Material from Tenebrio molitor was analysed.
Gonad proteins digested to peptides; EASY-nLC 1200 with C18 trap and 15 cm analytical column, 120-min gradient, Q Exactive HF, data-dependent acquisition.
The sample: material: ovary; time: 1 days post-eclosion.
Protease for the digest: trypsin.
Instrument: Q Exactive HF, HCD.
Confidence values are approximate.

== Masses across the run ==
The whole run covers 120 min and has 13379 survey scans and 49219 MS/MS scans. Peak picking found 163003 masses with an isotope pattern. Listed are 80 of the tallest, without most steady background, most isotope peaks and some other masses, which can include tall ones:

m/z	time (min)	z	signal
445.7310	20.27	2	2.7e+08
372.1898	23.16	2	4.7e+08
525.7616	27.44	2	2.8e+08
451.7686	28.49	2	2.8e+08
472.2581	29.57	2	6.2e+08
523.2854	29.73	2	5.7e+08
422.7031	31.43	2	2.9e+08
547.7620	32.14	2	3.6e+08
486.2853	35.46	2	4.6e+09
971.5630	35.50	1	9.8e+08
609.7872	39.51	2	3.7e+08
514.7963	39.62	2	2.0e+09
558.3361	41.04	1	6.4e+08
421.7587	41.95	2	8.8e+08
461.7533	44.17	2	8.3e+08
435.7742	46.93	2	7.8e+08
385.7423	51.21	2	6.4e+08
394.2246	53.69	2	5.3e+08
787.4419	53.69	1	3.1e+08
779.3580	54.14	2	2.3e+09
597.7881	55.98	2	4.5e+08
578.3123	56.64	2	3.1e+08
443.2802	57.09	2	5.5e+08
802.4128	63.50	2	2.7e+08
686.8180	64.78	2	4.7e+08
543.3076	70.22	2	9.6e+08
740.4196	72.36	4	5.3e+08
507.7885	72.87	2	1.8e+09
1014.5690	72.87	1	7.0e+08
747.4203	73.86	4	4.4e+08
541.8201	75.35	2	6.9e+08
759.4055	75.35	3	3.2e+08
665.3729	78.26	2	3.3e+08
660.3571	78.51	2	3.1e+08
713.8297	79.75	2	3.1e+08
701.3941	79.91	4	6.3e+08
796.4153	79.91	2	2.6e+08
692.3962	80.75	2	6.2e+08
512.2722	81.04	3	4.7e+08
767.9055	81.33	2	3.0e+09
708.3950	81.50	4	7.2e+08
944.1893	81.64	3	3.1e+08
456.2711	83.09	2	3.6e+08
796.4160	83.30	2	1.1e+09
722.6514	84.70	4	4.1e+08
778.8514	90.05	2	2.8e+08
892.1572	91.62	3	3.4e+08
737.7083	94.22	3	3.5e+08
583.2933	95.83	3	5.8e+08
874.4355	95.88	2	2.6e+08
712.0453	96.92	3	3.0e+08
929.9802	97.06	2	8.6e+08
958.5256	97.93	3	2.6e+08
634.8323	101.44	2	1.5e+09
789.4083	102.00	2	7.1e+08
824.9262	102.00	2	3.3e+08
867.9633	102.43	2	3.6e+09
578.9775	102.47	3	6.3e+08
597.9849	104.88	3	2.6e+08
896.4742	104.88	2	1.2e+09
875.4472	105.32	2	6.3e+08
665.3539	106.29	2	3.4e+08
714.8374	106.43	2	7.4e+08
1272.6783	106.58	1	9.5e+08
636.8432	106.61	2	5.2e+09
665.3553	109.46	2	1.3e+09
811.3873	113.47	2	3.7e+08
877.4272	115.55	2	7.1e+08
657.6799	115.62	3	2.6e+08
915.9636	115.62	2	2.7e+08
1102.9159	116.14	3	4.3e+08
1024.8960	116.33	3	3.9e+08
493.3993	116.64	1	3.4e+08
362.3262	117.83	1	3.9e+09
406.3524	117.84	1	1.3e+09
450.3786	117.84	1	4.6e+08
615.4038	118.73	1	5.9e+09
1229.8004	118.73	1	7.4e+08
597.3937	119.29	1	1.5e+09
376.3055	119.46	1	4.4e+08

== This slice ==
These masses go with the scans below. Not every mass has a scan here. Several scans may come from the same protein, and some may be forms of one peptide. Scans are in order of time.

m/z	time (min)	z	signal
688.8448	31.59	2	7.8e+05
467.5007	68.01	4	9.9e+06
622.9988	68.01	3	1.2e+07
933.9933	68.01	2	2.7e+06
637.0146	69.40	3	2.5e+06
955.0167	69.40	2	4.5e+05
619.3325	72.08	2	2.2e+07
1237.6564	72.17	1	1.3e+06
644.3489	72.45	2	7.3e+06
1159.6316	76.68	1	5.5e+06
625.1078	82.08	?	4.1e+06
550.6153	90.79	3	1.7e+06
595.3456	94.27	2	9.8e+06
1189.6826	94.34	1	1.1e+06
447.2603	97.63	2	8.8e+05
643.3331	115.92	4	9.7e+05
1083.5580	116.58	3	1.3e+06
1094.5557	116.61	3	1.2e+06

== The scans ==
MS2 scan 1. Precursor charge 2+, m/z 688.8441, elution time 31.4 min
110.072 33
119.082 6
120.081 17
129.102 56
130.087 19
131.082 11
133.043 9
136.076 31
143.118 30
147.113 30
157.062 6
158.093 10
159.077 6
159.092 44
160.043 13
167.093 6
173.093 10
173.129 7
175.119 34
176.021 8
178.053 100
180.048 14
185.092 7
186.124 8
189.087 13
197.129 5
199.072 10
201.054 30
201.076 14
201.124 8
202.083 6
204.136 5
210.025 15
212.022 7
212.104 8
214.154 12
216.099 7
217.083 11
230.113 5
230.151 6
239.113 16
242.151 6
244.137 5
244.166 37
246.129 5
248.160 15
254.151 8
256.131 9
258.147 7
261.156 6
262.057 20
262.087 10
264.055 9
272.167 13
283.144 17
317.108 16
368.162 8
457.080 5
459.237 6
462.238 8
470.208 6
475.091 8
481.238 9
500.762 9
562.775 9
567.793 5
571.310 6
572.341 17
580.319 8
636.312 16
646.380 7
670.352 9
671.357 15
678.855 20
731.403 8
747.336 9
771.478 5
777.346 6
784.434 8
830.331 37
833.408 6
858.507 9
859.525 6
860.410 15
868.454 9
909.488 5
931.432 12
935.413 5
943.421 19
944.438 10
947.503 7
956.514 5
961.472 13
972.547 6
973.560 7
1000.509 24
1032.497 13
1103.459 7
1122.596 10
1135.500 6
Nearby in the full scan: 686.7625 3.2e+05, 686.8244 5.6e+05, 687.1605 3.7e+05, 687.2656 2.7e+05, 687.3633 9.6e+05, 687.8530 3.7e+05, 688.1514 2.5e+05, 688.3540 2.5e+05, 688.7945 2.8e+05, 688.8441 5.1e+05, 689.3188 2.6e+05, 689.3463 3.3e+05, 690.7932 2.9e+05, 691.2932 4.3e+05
Fragment annotation: H immonium 110.072 | y1-H2O 129.102 | y1-NH3 130.087 | Y immonium 136.076 | y1 147.113 | b2 202.083 | y2 261.156 | b3 317.108 | y7 784.434 | b8 944.438 | y8 947.503
ID: (cam)-GSDLYTLHTANK (30%); or another sequence or form (70%)

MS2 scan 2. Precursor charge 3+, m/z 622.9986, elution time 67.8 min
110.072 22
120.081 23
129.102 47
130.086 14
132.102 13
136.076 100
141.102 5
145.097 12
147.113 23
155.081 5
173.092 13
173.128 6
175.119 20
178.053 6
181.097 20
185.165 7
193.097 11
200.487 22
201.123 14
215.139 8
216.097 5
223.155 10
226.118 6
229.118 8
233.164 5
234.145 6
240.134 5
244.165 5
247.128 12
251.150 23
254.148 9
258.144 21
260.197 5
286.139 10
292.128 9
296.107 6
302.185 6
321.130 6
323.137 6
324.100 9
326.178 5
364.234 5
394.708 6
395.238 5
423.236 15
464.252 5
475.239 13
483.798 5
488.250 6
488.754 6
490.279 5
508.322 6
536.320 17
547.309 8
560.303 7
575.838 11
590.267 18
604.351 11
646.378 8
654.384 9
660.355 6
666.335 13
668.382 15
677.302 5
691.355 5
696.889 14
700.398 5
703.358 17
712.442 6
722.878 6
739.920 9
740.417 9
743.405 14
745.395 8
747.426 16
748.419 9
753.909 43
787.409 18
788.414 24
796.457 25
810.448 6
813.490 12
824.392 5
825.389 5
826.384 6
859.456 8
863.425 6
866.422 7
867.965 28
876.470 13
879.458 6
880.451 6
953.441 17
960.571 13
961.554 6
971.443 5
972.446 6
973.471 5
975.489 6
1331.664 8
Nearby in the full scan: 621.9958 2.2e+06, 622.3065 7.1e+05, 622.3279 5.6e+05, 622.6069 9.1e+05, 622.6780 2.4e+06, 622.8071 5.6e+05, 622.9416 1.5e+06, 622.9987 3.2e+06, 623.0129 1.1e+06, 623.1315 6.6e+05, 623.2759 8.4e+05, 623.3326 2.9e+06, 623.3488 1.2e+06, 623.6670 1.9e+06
Fragment annotation: H immonium 110.072 | y1-H2O 129.102 | y1-NH3 130.086 | a2 145.097 | y1 147.113 | b2-H2O 155.081 | b2 173.092 | y4-NH3²⁺ 201.123 | y2 260.197 | a4 395.238 | b4 423.236 | a5 508.322 | b5 536.320 | y5 547.309 | y10²⁺ 560.303 | y6 646.378 | y12²⁺ 666.335 | y13²⁺ 722.878 | y7 747.426 | b8 863.425 | y8 876.470 | y12 1331.664
ID: TALHLPDDKETVESAIK (99%)

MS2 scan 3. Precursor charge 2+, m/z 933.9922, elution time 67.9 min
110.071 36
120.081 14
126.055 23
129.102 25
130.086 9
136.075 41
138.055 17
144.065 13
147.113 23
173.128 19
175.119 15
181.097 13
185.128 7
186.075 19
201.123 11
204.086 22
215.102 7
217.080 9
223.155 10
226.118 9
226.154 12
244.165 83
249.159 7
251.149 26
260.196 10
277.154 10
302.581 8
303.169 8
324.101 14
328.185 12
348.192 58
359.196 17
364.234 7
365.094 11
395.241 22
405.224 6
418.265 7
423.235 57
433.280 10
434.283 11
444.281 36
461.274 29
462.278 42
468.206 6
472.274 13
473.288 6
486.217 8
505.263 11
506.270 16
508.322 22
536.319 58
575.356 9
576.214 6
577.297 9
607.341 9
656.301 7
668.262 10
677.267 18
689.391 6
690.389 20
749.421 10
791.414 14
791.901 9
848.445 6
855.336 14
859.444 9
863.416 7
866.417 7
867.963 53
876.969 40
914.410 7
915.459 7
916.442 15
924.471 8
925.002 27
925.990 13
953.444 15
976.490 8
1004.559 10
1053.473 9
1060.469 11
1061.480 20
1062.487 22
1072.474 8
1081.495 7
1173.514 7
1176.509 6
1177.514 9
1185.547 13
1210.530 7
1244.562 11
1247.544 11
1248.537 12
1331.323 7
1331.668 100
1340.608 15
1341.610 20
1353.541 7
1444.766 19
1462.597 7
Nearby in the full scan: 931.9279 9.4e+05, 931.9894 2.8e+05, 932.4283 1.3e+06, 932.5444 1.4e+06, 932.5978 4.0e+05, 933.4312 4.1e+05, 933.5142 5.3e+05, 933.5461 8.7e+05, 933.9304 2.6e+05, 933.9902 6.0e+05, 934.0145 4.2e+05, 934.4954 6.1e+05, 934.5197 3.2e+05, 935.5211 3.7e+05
Same neutral mass as scan 2, at another charge and at about the same time. Recurring here: that scan's b4, b5, b8, y1, y2 and y12.
Fragment annotation: H immonium 110.071 | y1-H2O 129.102 | y1-NH3 130.086 | y1 147.113 | y2 260.196 | internal LHL 364.234 | a4 395.241 | b4-H2O 405.224 | y4 418.265 | b4 423.235 | a5 508.322 | b5 536.319 | y14²⁺ 791.414 | y8-NH3 859.444 | b8 863.416 | precursor-H2O²⁺ 925.002 | y9 1004.559 | y12 1331.668 | y13 1444.766
ID: TALHLPDDKETVESAIK (90%)

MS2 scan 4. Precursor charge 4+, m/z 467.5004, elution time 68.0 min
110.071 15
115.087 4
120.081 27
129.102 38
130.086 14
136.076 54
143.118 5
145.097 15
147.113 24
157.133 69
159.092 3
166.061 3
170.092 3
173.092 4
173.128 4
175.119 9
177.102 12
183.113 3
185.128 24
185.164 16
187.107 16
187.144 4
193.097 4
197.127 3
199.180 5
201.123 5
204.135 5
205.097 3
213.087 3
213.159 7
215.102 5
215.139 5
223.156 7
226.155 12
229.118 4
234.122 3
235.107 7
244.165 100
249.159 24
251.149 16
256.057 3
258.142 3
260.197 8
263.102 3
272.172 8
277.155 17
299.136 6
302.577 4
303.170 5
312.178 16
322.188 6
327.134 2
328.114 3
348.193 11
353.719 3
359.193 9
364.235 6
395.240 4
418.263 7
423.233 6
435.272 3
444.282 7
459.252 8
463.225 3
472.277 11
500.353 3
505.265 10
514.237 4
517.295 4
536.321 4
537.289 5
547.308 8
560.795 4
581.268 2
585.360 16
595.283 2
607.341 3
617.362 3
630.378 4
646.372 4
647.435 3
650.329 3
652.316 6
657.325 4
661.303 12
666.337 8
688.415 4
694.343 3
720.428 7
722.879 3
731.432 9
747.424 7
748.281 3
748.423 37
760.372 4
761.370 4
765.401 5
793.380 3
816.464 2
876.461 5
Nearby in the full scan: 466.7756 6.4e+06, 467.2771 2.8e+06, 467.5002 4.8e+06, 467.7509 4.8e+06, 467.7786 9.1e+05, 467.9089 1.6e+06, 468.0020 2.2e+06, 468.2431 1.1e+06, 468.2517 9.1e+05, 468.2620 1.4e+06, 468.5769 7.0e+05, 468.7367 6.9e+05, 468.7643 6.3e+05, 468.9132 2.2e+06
Same neutral mass as scan 2, at another charge and at about the same time. Shared peaks include that scan's y1, y2, y5, y6, y7, y8, y12²⁺ and y13²⁺.
Fragment annotation: H immonium 110.071 | y1-H2O 129.102 | y1-NH3 130.086 | a2 145.097 | y1 147.113 | b2 173.092 | y4-NH3²⁺ 201.123 | y2 260.197 | a4 395.240 | y4 418.263 | b4 423.233 | b5 536.321 | y5 547.308 | y6 646.372 | y12-H2O²⁺ 657.325 | y12²⁺ 666.337 | y13²⁺ 722.879 | y7 747.424 | b14-NH3²⁺ 760.372 | y8 876.461
ID: TALHLPDDKETVESAIK (99%)
Further peaks fit a co-eluting peptide: ALYIIDPK (2+), giving b2 185.128 | y2 244.165 | b3 348.193 | y3 359.193 | y4 472.277 | y5 585.360 | y6 748.423

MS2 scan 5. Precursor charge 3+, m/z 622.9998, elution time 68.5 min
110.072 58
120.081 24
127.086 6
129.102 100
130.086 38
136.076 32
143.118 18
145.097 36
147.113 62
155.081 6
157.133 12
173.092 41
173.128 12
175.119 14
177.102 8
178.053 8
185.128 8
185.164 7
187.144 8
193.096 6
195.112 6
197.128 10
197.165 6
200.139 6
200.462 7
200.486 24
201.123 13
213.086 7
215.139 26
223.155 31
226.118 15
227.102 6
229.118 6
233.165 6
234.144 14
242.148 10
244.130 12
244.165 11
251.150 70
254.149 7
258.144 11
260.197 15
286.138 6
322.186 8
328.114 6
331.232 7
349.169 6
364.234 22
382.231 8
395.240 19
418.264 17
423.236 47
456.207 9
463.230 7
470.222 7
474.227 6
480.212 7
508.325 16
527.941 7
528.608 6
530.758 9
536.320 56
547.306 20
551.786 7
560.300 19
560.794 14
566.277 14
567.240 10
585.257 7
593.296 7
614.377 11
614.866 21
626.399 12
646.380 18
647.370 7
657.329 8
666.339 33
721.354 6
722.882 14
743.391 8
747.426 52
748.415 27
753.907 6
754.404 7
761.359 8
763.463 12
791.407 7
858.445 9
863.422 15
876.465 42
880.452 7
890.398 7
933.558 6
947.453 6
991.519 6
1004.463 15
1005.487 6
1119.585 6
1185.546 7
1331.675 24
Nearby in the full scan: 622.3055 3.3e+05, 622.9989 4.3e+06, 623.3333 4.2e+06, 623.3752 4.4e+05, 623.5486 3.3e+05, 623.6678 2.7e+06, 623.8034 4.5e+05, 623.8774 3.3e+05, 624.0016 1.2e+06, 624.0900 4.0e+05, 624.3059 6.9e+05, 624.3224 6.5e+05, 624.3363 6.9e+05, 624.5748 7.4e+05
Same precursor as scan 2. Shared peaks include scan 2's y5, y6, y7, y8, y10²⁺, y12, y12²⁺ and y13²⁺.
Fragment annotation: H immonium 110.072 | y1-H2O 129.102 | y1-NH3 130.086 | a2 145.097 | y1 147.113 | b2-H2O 155.081 | internal AL-CO 157.133 | b2 173.092 | internal AL 185.128 | y4-NH3²⁺ 201.123 | internal PD 213.086 | internal LH-CO 223.155 | internal VE 229.118 | internal DK 244.130 | internal LH 251.150 | internal KE 258.144 | y2 260.197 | internal ALH 322.186 | internal PDD 328.114 | y3 331.232 | internal LHL 364.234 | a4 395.240 | y4 418.264 | b4 423.236 | internal PDDK 456.207 | internal HLPD 463.230 | a5 508.325 | y14³⁺ 527.941 | b5 536.320 | y5 547.306 | b10-H2O²⁺ 551.786 | y10²⁺ 560.300 | b10²⁺ 560.794 | y6 646.380 | y12-H2O²⁺ 657.329 | y12²⁺ 666.339 | y13²⁺ 722.882 | y7 747.426 | y14²⁺ 791.407 | y8-H2O 858.445 | b8 863.422 | y8 876.465 | b9 991.519 | y10 1119.585 | y12 1331.675
ID: TALHLPDDKETVESAIK (99%)

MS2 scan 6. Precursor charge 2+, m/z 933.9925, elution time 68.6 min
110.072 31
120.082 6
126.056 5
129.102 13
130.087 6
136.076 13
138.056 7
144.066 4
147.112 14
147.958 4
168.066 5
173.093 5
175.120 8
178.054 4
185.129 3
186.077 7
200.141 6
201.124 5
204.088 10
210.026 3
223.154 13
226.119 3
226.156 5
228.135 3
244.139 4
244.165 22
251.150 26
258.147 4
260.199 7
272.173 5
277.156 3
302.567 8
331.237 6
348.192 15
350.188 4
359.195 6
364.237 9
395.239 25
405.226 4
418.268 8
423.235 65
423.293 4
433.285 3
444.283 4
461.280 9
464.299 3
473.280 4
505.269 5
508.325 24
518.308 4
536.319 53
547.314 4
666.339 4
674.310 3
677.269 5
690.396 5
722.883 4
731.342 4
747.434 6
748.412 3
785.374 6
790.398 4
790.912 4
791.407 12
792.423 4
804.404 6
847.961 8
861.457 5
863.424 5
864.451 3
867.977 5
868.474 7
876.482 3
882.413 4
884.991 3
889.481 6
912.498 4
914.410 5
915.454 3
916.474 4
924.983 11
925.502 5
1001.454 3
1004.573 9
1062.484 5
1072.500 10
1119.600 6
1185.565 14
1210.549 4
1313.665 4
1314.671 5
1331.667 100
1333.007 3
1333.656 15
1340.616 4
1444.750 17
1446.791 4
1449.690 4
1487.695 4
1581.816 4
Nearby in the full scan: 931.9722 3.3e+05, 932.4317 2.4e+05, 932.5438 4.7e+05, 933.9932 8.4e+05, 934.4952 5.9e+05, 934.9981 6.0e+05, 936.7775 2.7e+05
The same precursor as scan 3. Shared peaks include scan 3's b8, y1, y2, y4, y9, y12, y13 and y14²⁺.
Fragment annotation: H immonium 110.072 | y1-H2O 129.102 | y1-NH3 130.087 | y1 147.112 | b2 173.093 | internal AL 185.129 | internal TV 201.124 | internal LH 251.150 | internal KE 258.147 | y2 260.199 | y3 331.237 | internal KET 359.195 | internal LHL 364.237 | a4 395.239 | b4-H2O 405.226 | y4 418.268 | b4 423.235 | a5 508.325 | b5-H2O 518.308 | b5 536.319 | y5 547.314 | y12²⁺ 666.339 | y13²⁺ 722.883 | y7 747.434 | b7 748.412 | y14²⁺ 791.407 | b15²⁺ 804.404 | y15²⁺ 847.961 | b8 863.424 | y8 876.482 | precursor-H2O²⁺ 924.983 | precursor-NH3²⁺ 925.502 | y9 1004.573 | y10 1119.600 | y12-H2O 1313.665 | y12-NH3 1314.671 | y12 1331.667 | y13 1444.750 | y14 1581.816
ID: TALHLPDDKETVESAIK (99%)

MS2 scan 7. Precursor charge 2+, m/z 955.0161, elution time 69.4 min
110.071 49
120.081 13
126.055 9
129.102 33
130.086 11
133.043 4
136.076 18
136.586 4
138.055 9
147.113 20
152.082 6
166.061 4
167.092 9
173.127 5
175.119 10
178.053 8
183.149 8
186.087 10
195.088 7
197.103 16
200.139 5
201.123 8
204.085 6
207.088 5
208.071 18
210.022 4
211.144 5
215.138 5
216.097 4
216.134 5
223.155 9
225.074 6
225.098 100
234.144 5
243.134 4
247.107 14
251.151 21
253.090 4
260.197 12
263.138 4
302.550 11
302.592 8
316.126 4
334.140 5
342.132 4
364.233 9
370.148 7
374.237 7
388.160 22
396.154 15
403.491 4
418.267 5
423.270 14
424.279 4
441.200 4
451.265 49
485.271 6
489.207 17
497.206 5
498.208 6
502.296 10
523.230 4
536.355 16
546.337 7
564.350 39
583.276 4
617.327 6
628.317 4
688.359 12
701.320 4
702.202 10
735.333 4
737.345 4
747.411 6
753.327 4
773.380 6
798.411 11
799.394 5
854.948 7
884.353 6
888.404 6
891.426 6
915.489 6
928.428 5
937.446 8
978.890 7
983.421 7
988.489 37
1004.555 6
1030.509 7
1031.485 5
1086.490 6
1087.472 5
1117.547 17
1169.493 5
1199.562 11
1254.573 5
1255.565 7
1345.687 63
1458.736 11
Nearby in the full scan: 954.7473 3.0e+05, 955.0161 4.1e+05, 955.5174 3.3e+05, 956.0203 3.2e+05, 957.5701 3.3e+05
Fragment annotation: H immonium 110.071 | y1-H2O 129.102 | y1-NH3 130.086 | y1 147.113 | a2 173.127 | b2 201.123 | y2 260.197 | internal PED 342.132 | internal LHL 364.233 | y4 418.267 | a4 423.270 | b4 451.265 | a5 536.355 | b5-H2O 546.337 | b5 564.350 | y7 747.411 | y14²⁺ 798.411 | y15²⁺ 854.948 | y9 1004.555 | y12 1345.687
ID: TVLHLPEDKETVESAIK (85%); or another sequence or form (15%)

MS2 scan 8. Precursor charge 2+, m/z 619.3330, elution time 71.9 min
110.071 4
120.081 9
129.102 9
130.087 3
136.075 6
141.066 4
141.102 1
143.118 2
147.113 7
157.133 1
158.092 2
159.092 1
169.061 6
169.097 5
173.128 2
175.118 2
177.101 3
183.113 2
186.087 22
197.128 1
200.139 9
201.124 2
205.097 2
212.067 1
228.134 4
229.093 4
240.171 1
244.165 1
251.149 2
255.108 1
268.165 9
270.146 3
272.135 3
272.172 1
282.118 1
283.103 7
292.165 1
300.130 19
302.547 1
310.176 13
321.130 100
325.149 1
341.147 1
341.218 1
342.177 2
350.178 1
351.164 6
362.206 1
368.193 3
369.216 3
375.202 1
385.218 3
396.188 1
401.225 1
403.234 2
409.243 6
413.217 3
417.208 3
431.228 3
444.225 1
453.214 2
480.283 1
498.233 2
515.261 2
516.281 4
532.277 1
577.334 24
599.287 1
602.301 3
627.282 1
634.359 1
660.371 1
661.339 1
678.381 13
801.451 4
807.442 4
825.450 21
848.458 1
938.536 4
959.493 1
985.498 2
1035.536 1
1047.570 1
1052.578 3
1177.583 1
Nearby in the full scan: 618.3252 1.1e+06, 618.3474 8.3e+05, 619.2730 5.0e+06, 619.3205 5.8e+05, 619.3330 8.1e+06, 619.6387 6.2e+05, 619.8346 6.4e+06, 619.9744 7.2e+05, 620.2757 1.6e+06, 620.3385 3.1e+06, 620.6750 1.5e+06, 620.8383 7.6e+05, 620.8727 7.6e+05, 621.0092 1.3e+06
Fragment annotation: F immonium 120.081 | y1-H2O 129.102 | y1-NH3 130.087 | Y immonium 136.075 | internal PA-CO 141.102 | y1 147.113 | a2 158.092 | b2-NH3 169.061 | internal PA 169.097 | b2 186.087 | internal NL-CO 200.139 | internal NL 228.134 | internal NN 229.093 | internal PAV 268.165 | internal TPA 270.146 | a3 272.135 | b3-H2O 282.118 | b3-NH3 283.103 | y2-H2O 292.165 | b3 300.130 | y2 310.176 | internal NNL 342.177 | internal LFT 362.206 | internal NLF 375.202 | a4 385.218 | b4-NH3 396.188 | y3 409.243 | b4 413.217 | internal PAVY 431.228 | y4 480.283 | y5 577.334 | y6-H2O 660.371 | y6 678.381 | y7-H2O 807.442 | y7 825.450 | y8 938.536 | y9 1052.578
ID: ANNLFTPAVYK (99%)

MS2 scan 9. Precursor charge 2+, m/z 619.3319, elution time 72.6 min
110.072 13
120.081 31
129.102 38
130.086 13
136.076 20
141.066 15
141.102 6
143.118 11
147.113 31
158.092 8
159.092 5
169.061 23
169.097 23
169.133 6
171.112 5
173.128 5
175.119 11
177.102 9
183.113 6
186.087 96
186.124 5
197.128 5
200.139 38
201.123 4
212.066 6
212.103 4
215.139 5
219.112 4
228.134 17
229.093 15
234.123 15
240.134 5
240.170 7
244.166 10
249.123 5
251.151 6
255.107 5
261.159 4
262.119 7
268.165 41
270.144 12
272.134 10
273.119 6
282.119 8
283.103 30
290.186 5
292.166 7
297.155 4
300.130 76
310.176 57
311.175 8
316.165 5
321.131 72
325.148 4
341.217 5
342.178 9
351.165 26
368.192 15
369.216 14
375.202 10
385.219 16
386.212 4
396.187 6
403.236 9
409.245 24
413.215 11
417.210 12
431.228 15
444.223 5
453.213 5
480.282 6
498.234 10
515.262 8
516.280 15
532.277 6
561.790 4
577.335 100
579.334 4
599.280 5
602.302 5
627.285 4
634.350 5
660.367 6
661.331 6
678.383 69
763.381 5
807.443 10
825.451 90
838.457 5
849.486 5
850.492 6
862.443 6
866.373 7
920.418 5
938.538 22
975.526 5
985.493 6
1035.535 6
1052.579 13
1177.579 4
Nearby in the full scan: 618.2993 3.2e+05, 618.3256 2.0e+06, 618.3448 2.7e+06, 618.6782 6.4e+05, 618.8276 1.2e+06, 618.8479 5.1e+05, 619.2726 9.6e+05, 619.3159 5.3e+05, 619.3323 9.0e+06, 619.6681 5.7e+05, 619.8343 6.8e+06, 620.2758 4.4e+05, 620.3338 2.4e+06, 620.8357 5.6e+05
The same precursor as scan 8. The peaks in common include scan 8's y2, y3, y4, y5, y6, y7, y8 and y9.
Fragment annotation: F immonium 120.081 | y1-H2O 129.102 | y1-NH3 130.086 | Y immonium 136.076 | internal PA-CO 141.102 | internal AV-CO 143.118 | y1 147.113 | a2 158.092 | b2-NH3 169.061 | internal PA 169.097 | internal AV 171.112 | b2 186.087 | internal NL-CO 200.139 | internal NL 228.134 | internal NN 229.093 | internal FT 249.123 | internal LF 261.159 | internal PAV 268.165 | internal TPA 270.144 | a3 272.134 | b3-H2O 282.119 | b3-NH3 283.103 | y2-H2O 292.166 | b3 300.130 | y2 310.176 | internal NNL 342.178 | internal TPAV 369.216 | internal NLF 375.202 | a4 385.219 | b4-NH3 396.187 | y3 409.245 | b4 413.215 | internal FTPA 417.210 | internal PAVY 431.228 | y4 480.282 | y5 577.335 | y6-H2O 660.367 | b6 661.331 | y6 678.383 | y7-H2O 807.443 | y7 825.451 | y8 938.538 | y9 1052.579
ID: ANNLFTPAVYK (99%)

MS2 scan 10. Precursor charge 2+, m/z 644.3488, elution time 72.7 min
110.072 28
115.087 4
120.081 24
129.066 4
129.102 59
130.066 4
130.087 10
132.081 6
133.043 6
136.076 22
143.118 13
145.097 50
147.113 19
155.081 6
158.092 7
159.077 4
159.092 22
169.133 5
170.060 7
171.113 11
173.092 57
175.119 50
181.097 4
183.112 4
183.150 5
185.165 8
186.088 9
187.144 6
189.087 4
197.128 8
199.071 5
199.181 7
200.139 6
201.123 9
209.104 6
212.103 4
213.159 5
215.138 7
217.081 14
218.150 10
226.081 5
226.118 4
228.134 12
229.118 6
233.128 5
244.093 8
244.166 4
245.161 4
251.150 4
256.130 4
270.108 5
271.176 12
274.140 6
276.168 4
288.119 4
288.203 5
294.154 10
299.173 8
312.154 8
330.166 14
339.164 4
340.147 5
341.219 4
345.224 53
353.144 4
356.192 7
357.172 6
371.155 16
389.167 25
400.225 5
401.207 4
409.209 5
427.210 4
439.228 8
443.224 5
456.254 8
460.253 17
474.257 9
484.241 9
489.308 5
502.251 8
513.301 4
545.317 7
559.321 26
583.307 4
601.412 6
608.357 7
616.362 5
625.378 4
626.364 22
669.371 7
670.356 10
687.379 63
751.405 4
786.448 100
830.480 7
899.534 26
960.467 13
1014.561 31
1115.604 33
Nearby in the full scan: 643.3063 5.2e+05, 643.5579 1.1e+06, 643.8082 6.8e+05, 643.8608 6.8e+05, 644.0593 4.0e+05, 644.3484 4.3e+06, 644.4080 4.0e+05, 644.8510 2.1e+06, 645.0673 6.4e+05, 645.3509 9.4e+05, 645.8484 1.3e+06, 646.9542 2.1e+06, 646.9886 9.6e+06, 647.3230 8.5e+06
Fragment annotation: internal GL-CO 143.118 | a2 145.097 | b2-H2O 155.081 | y1-NH3 158.092 | internal GL 171.113 | b2 173.092 | y1 175.119 | internal IV-CO 185.165 | internal TD-CO 189.087 | internal TD-H2O 199.071 | internal VQ-CO 200.139 | internal DI-CO 201.123 | internal IV 213.159 | internal TD 217.081 | internal VQ 228.134 | internal DI 229.118 | b3-H2O 256.130 | internal ATD-H2O 270.108 | y2-NH3 271.176 | b3 274.140 | internal ATD 288.119 | y2 288.203 | internal TDI-H2O 312.154 | internal TDI 330.166 | internal IVQ 341.219 | y3 345.224 | b4-H2O 371.155 | b4 389.167 | y4-NH3 443.224 | y4 460.253 | a5 474.257 | b5-H2O 484.241 | b5 502.251 | y5 559.321 | b6-H2O 583.307 | y6-H2O 669.371 | y6-NH3 670.356 | y6 687.379 | y7 786.448 | y8 899.534 | y9 1014.561 | y10 1115.604
ID: TATDIVQVDGLR (99%)

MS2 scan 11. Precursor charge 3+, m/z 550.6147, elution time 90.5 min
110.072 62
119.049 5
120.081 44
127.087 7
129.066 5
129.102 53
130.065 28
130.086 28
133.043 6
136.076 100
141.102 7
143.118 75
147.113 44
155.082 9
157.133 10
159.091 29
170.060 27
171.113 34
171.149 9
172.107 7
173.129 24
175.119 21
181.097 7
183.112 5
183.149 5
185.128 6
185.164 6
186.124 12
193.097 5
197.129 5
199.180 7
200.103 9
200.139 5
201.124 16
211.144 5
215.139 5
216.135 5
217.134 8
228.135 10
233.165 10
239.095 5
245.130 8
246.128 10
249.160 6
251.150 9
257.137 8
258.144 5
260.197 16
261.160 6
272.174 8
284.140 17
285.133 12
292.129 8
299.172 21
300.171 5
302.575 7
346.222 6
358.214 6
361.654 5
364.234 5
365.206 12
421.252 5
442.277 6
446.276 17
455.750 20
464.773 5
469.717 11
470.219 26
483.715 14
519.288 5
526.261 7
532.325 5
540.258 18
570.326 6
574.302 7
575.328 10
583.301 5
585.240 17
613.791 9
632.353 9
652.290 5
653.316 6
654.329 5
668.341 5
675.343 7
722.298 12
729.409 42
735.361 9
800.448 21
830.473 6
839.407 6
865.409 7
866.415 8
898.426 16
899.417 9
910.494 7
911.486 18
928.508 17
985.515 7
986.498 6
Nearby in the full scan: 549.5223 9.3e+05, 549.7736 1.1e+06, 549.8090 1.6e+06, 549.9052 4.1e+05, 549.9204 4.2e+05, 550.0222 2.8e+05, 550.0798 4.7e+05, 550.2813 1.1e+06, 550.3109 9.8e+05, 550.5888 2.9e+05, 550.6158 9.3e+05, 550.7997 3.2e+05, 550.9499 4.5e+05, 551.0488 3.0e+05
Fragment annotation: H immonium 110.072 | F immonium 120.081 | y1-H2O 129.102 | y1-NH3 130.086 | Y immonium 136.076 | y1 147.113 | a2 257.137 | y2 260.197 | b2 285.133 | internal PFI 358.214 | b6²⁺ 361.654 | y7-NH3²⁺ 455.750 | b4 470.219 | b8²⁺ 483.715 | b9²⁺ 540.258 | y4 570.326 | b5 585.240 | b10²⁺ 613.791 | internal PFIFY 668.341 | b6 722.298 | y6 830.473 | y7-NH3 910.494
ID: HFNADHPFIFYIK picked at isotope +1 (99%)

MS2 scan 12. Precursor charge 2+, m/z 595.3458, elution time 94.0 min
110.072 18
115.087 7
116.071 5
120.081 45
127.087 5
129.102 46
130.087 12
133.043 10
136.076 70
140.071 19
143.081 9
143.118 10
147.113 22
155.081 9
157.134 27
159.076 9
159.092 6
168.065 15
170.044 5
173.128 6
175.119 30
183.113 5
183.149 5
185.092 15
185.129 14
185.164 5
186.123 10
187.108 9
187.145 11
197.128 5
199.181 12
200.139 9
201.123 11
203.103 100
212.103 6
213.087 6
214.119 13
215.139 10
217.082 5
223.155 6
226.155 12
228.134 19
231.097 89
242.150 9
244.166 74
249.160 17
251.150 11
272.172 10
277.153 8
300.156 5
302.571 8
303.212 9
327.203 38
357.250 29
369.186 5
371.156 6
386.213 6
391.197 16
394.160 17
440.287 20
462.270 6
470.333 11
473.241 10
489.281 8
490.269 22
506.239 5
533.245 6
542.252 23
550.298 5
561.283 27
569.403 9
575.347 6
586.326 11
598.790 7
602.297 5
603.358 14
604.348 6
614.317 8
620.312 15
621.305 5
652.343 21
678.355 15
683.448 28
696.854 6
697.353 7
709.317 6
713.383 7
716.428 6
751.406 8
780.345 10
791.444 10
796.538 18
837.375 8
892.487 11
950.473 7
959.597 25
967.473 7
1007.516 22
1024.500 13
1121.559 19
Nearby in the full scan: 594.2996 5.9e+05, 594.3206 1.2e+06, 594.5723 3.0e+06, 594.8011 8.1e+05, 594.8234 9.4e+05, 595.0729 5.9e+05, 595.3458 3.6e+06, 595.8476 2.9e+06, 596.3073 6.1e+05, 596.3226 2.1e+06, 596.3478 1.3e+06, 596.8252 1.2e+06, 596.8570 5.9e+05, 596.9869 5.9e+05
Fragment annotation: y1-H2O 129.102 | y1-NH3 130.087 | Y immonium 136.076 | y1 147.113 | a2 203.103 | b2-H2O 213.087 | y2-H2O 226.155 | b2 231.097 | y2 244.166 | internal LNV 327.203 | y3 357.250 | internal YLN 391.197 | b3 394.160 | internal LNVI 440.287 | y4 470.333 | internal YLNV 490.269 | y5 569.403 | y6 683.448 | y8 959.597
ID: TEYLNVILPK (99%)

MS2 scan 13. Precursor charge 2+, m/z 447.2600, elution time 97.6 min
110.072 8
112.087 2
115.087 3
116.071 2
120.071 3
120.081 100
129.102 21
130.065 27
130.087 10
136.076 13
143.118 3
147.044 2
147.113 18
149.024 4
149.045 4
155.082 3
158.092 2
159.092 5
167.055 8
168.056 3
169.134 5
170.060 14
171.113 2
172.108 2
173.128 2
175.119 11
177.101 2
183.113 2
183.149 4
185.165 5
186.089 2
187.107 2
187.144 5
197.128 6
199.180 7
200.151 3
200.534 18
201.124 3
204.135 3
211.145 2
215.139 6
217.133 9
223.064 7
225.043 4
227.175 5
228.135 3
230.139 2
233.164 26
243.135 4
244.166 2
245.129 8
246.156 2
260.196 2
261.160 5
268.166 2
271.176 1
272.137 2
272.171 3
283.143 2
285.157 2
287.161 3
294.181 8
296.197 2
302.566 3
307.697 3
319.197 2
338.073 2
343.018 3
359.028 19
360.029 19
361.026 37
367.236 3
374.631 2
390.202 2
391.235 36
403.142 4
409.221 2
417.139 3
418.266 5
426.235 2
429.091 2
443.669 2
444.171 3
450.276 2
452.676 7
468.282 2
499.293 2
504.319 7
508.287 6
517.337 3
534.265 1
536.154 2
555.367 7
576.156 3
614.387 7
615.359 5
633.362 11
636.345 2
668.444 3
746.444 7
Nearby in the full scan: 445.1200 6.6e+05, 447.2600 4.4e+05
Fragment annotation: F immonium 120.081 | y1-H2O 129.102 | y1-NH3 130.087 | y1 147.113 | a2 233.164 | b2 261.160 | y2 294.181 | b3 390.202 | y3 391.235 | y4 504.319 | y5 633.362 | y6 746.444
ID: FLELPFK (95%)

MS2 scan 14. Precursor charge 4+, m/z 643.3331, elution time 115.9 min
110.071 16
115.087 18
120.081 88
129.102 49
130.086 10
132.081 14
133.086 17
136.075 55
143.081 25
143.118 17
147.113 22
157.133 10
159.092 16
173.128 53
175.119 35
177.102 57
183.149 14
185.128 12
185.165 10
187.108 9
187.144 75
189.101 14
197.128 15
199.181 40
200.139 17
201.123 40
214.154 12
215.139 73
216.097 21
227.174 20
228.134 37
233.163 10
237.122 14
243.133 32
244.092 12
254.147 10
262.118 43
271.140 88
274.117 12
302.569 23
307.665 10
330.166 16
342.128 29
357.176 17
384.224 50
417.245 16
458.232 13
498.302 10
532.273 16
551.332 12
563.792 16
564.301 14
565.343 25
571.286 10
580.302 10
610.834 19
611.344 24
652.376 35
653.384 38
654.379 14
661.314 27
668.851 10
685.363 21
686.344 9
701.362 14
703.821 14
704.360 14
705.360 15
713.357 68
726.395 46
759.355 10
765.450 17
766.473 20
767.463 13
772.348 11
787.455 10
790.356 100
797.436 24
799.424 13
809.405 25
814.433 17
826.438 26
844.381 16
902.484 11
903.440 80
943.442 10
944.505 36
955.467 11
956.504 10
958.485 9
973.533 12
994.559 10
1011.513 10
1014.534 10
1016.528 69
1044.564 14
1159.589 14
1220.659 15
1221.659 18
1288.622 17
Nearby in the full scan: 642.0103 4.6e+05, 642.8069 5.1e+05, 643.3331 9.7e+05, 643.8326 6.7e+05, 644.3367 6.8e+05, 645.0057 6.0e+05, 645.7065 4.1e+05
Fragment annotation: H immonium 110.071 | F immonium 120.081 | y1-H2O 129.102 | y1-NH3 130.086 | y1 147.113 | b7²⁺ 357.176 | y4 498.302 | b5 571.286 | y5-H2O 611.344 | a7 685.363 | b7 713.357 | y6 726.395 | y7 797.436 | b8-NH3 809.405 | b8 826.438 | y8 944.505 | b9 955.467 | y22²⁺ 1220.659
ID: ERDGIAALESQIENVFAPMHTLK picked at isotope +1 (45%); or ERDGLAALESQIENVFAPMHTLK picked at isotope +1 (45%)
I/L variants: identical fragment masses.

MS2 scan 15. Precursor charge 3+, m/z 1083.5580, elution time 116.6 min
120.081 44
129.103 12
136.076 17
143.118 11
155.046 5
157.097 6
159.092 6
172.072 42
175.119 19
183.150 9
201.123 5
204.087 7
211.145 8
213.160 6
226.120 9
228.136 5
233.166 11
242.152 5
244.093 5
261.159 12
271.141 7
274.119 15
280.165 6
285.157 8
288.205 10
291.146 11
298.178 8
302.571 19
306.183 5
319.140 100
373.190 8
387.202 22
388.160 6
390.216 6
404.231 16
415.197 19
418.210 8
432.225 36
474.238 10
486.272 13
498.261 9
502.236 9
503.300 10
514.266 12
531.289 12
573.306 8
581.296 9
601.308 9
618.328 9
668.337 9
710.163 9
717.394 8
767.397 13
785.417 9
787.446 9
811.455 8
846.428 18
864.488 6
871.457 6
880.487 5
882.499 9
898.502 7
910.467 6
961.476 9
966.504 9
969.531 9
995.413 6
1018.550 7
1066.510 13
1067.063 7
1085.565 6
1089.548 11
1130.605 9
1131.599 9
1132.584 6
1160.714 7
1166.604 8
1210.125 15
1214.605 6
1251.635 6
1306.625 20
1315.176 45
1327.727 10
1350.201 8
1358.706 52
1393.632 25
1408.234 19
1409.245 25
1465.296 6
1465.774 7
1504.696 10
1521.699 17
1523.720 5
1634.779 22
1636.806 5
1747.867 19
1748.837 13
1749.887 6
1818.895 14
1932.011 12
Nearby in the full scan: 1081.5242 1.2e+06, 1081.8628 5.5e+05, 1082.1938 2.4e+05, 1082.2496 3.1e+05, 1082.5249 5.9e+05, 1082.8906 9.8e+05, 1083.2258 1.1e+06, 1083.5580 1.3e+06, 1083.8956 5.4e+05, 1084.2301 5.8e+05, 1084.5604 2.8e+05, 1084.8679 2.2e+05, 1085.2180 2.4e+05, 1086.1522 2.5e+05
Fragment annotation: F immonium 120.081 | b2-NH3 155.046 | b2 172.072 | y1 175.119 | internal PL-CO 183.150 | internal LS 201.123 | internal PL 211.145 | internal LV 213.160 | internal FL-CO 233.166 | internal LQ 242.152 | internal FL 261.159 | internal SPL-H2O 280.165 | y2 288.205 | a3 291.146 | internal SPL 298.178 | b3 319.140 | a4 404.231 | b4-NH3 415.197 | b4 432.225 | internal PLSAE 498.261 | a5 503.300 | b5-NH3 514.266 | b5 531.289 | b6-NH3 601.308 | b6 618.328 | y6 717.394 | y7 846.428 | y8 961.476 | y17²⁺ 966.504 | y9 1089.548 | y21²⁺ 1166.604 | y22²⁺ 1210.125 | y11 1306.625 | y24²⁺ 1315.176 | y25-NH3²⁺ 1350.201 | y25²⁺ 1358.706 | y12 1393.632 | y26²⁺ 1408.234 | y13-NH3 1504.696 | y13 1521.699 | y14 1634.779 | y15 1747.867 | y16 1818.895 | y17 1932.011
ID: GNFLVSPLSAETVLALLQSGC(cam)KDETAQELR picked at isotope +2 (98%)

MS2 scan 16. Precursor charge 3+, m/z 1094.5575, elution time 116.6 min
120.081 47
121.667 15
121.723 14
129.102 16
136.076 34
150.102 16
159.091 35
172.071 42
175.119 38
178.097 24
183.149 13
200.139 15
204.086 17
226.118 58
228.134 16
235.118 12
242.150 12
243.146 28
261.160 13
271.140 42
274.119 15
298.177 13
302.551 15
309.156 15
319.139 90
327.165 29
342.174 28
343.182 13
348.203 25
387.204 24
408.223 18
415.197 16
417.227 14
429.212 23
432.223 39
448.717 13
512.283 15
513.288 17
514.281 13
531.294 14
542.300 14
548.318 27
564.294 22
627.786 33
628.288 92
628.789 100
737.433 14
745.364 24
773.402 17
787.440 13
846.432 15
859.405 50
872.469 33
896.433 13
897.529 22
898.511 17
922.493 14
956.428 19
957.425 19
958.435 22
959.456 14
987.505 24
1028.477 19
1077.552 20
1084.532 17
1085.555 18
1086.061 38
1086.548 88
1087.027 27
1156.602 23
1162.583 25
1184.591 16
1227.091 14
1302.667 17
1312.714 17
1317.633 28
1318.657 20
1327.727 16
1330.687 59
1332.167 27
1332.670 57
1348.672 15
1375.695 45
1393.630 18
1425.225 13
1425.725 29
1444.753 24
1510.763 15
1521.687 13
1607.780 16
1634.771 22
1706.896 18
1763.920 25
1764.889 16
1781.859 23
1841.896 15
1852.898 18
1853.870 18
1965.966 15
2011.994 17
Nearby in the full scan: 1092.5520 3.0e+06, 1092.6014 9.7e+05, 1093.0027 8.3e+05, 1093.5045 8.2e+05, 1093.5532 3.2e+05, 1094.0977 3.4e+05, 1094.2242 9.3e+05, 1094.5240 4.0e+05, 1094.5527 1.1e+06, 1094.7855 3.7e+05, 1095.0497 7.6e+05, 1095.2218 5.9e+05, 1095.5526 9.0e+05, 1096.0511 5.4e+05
Fragment annotation: F immonium 120.081 | b2 172.071 | y1 175.119 | internal SPL 298.177 | b3 319.139 | b4-NH3 415.197 | b4 432.223 | b5-H2O 513.288 | b5 531.294 | y7 846.432 | y22²⁺ 1227.091 | y24²⁺ 1332.167 | y24²⁺ M+1 1332.670 | y25²⁺ 1375.695 | y12 1393.630 | y26²⁺ 1425.225 | y26²⁺ M+1 1425.725 | y13 1521.687 | y14 1634.771 | y15 1781.859 | y16 1852.898 | y17 1965.966
ID: GNFLVSPLSAETVLAFLQSGC(cam)KDETAQELR picked at isotope +1 (90%)

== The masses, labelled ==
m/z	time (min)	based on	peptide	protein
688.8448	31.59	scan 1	(cam)-GSDLYTLHTANK (only a guess)	Serpin domain-containing protein (A0A8J6HQF2), if the peptide is right
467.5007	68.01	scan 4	TALHLPDDKETVESAIK	Serpin domain-containing protein (A0A8J6HQF2)
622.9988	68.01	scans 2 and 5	TALHLPDDKETVESAIK	Serpin domain-containing protein (A0A8J6HQF2)
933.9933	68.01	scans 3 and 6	TALHLPDDKETVESAIK	Serpin domain-containing protein (A0A8J6HQF2)
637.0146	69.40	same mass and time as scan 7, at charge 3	TVLHLPEDKETVESAIK	a variant or close relative of Serpin domain-containing protein (A0A8J6HQF2)
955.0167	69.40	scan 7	TVLHLPEDKETVESAIK	a variant or close relative of Serpin domain-containing protein (A0A8J6HQF2)
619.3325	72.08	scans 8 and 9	ANNLFTPAVYK	Serpin domain-containing protein (A0A8J6HQF2)
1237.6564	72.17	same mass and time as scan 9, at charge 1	ANNLFTPAVYK	Serpin domain-containing protein (A0A8J6HQF2)
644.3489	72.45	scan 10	TATDIVQVDGLR	Serpin domain-containing protein (A0A8J6HQF2)
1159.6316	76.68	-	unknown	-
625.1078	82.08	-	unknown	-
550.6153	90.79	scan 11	HFNADHPFIFYIK picked at isotope +1	a variant or close relative of Serpin domain-containing protein (A0A8J6HQF2)
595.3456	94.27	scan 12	TEYLNVILPK	a variant or close relative of Serpin domain-containing protein (A0A8J6HQF2)
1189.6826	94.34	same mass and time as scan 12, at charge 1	TEYLNVILPK	a variant or close relative of Serpin domain-containing protein (A0A8J6HQF2)
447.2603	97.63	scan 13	FLELPFK	Serpin domain-containing protein (A0A8J6HQF2)
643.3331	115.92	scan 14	ERDGIAALESQIENVFAPMHTLK picked at isotope +1 (I or L uncertain)	Serpin domain-containing protein (A0A8J6HQF2)
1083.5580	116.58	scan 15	GNFLVSPLSAETVLALLQSGC(cam)KDETAQELR picked at isotope +2	a variant or close relative of Serpin domain-containing protein (A0A8J6HQF2)
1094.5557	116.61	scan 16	GNFLVSPLSAETVLAFLQSGC(cam)KDETAQELR picked at isotope +1	Serpin domain-containing protein (A0A8J6HQF2)

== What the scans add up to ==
- Scans 2, 3, 4, 5, 6, 7, 8, 9, 10, 11, 12, 13, 14, 15 and 16: 10 peptides of Serpin domain-containing protein (GEV33_003926, A0A8J6HQF2) or of its close relatives. Scan 1 may belong here too.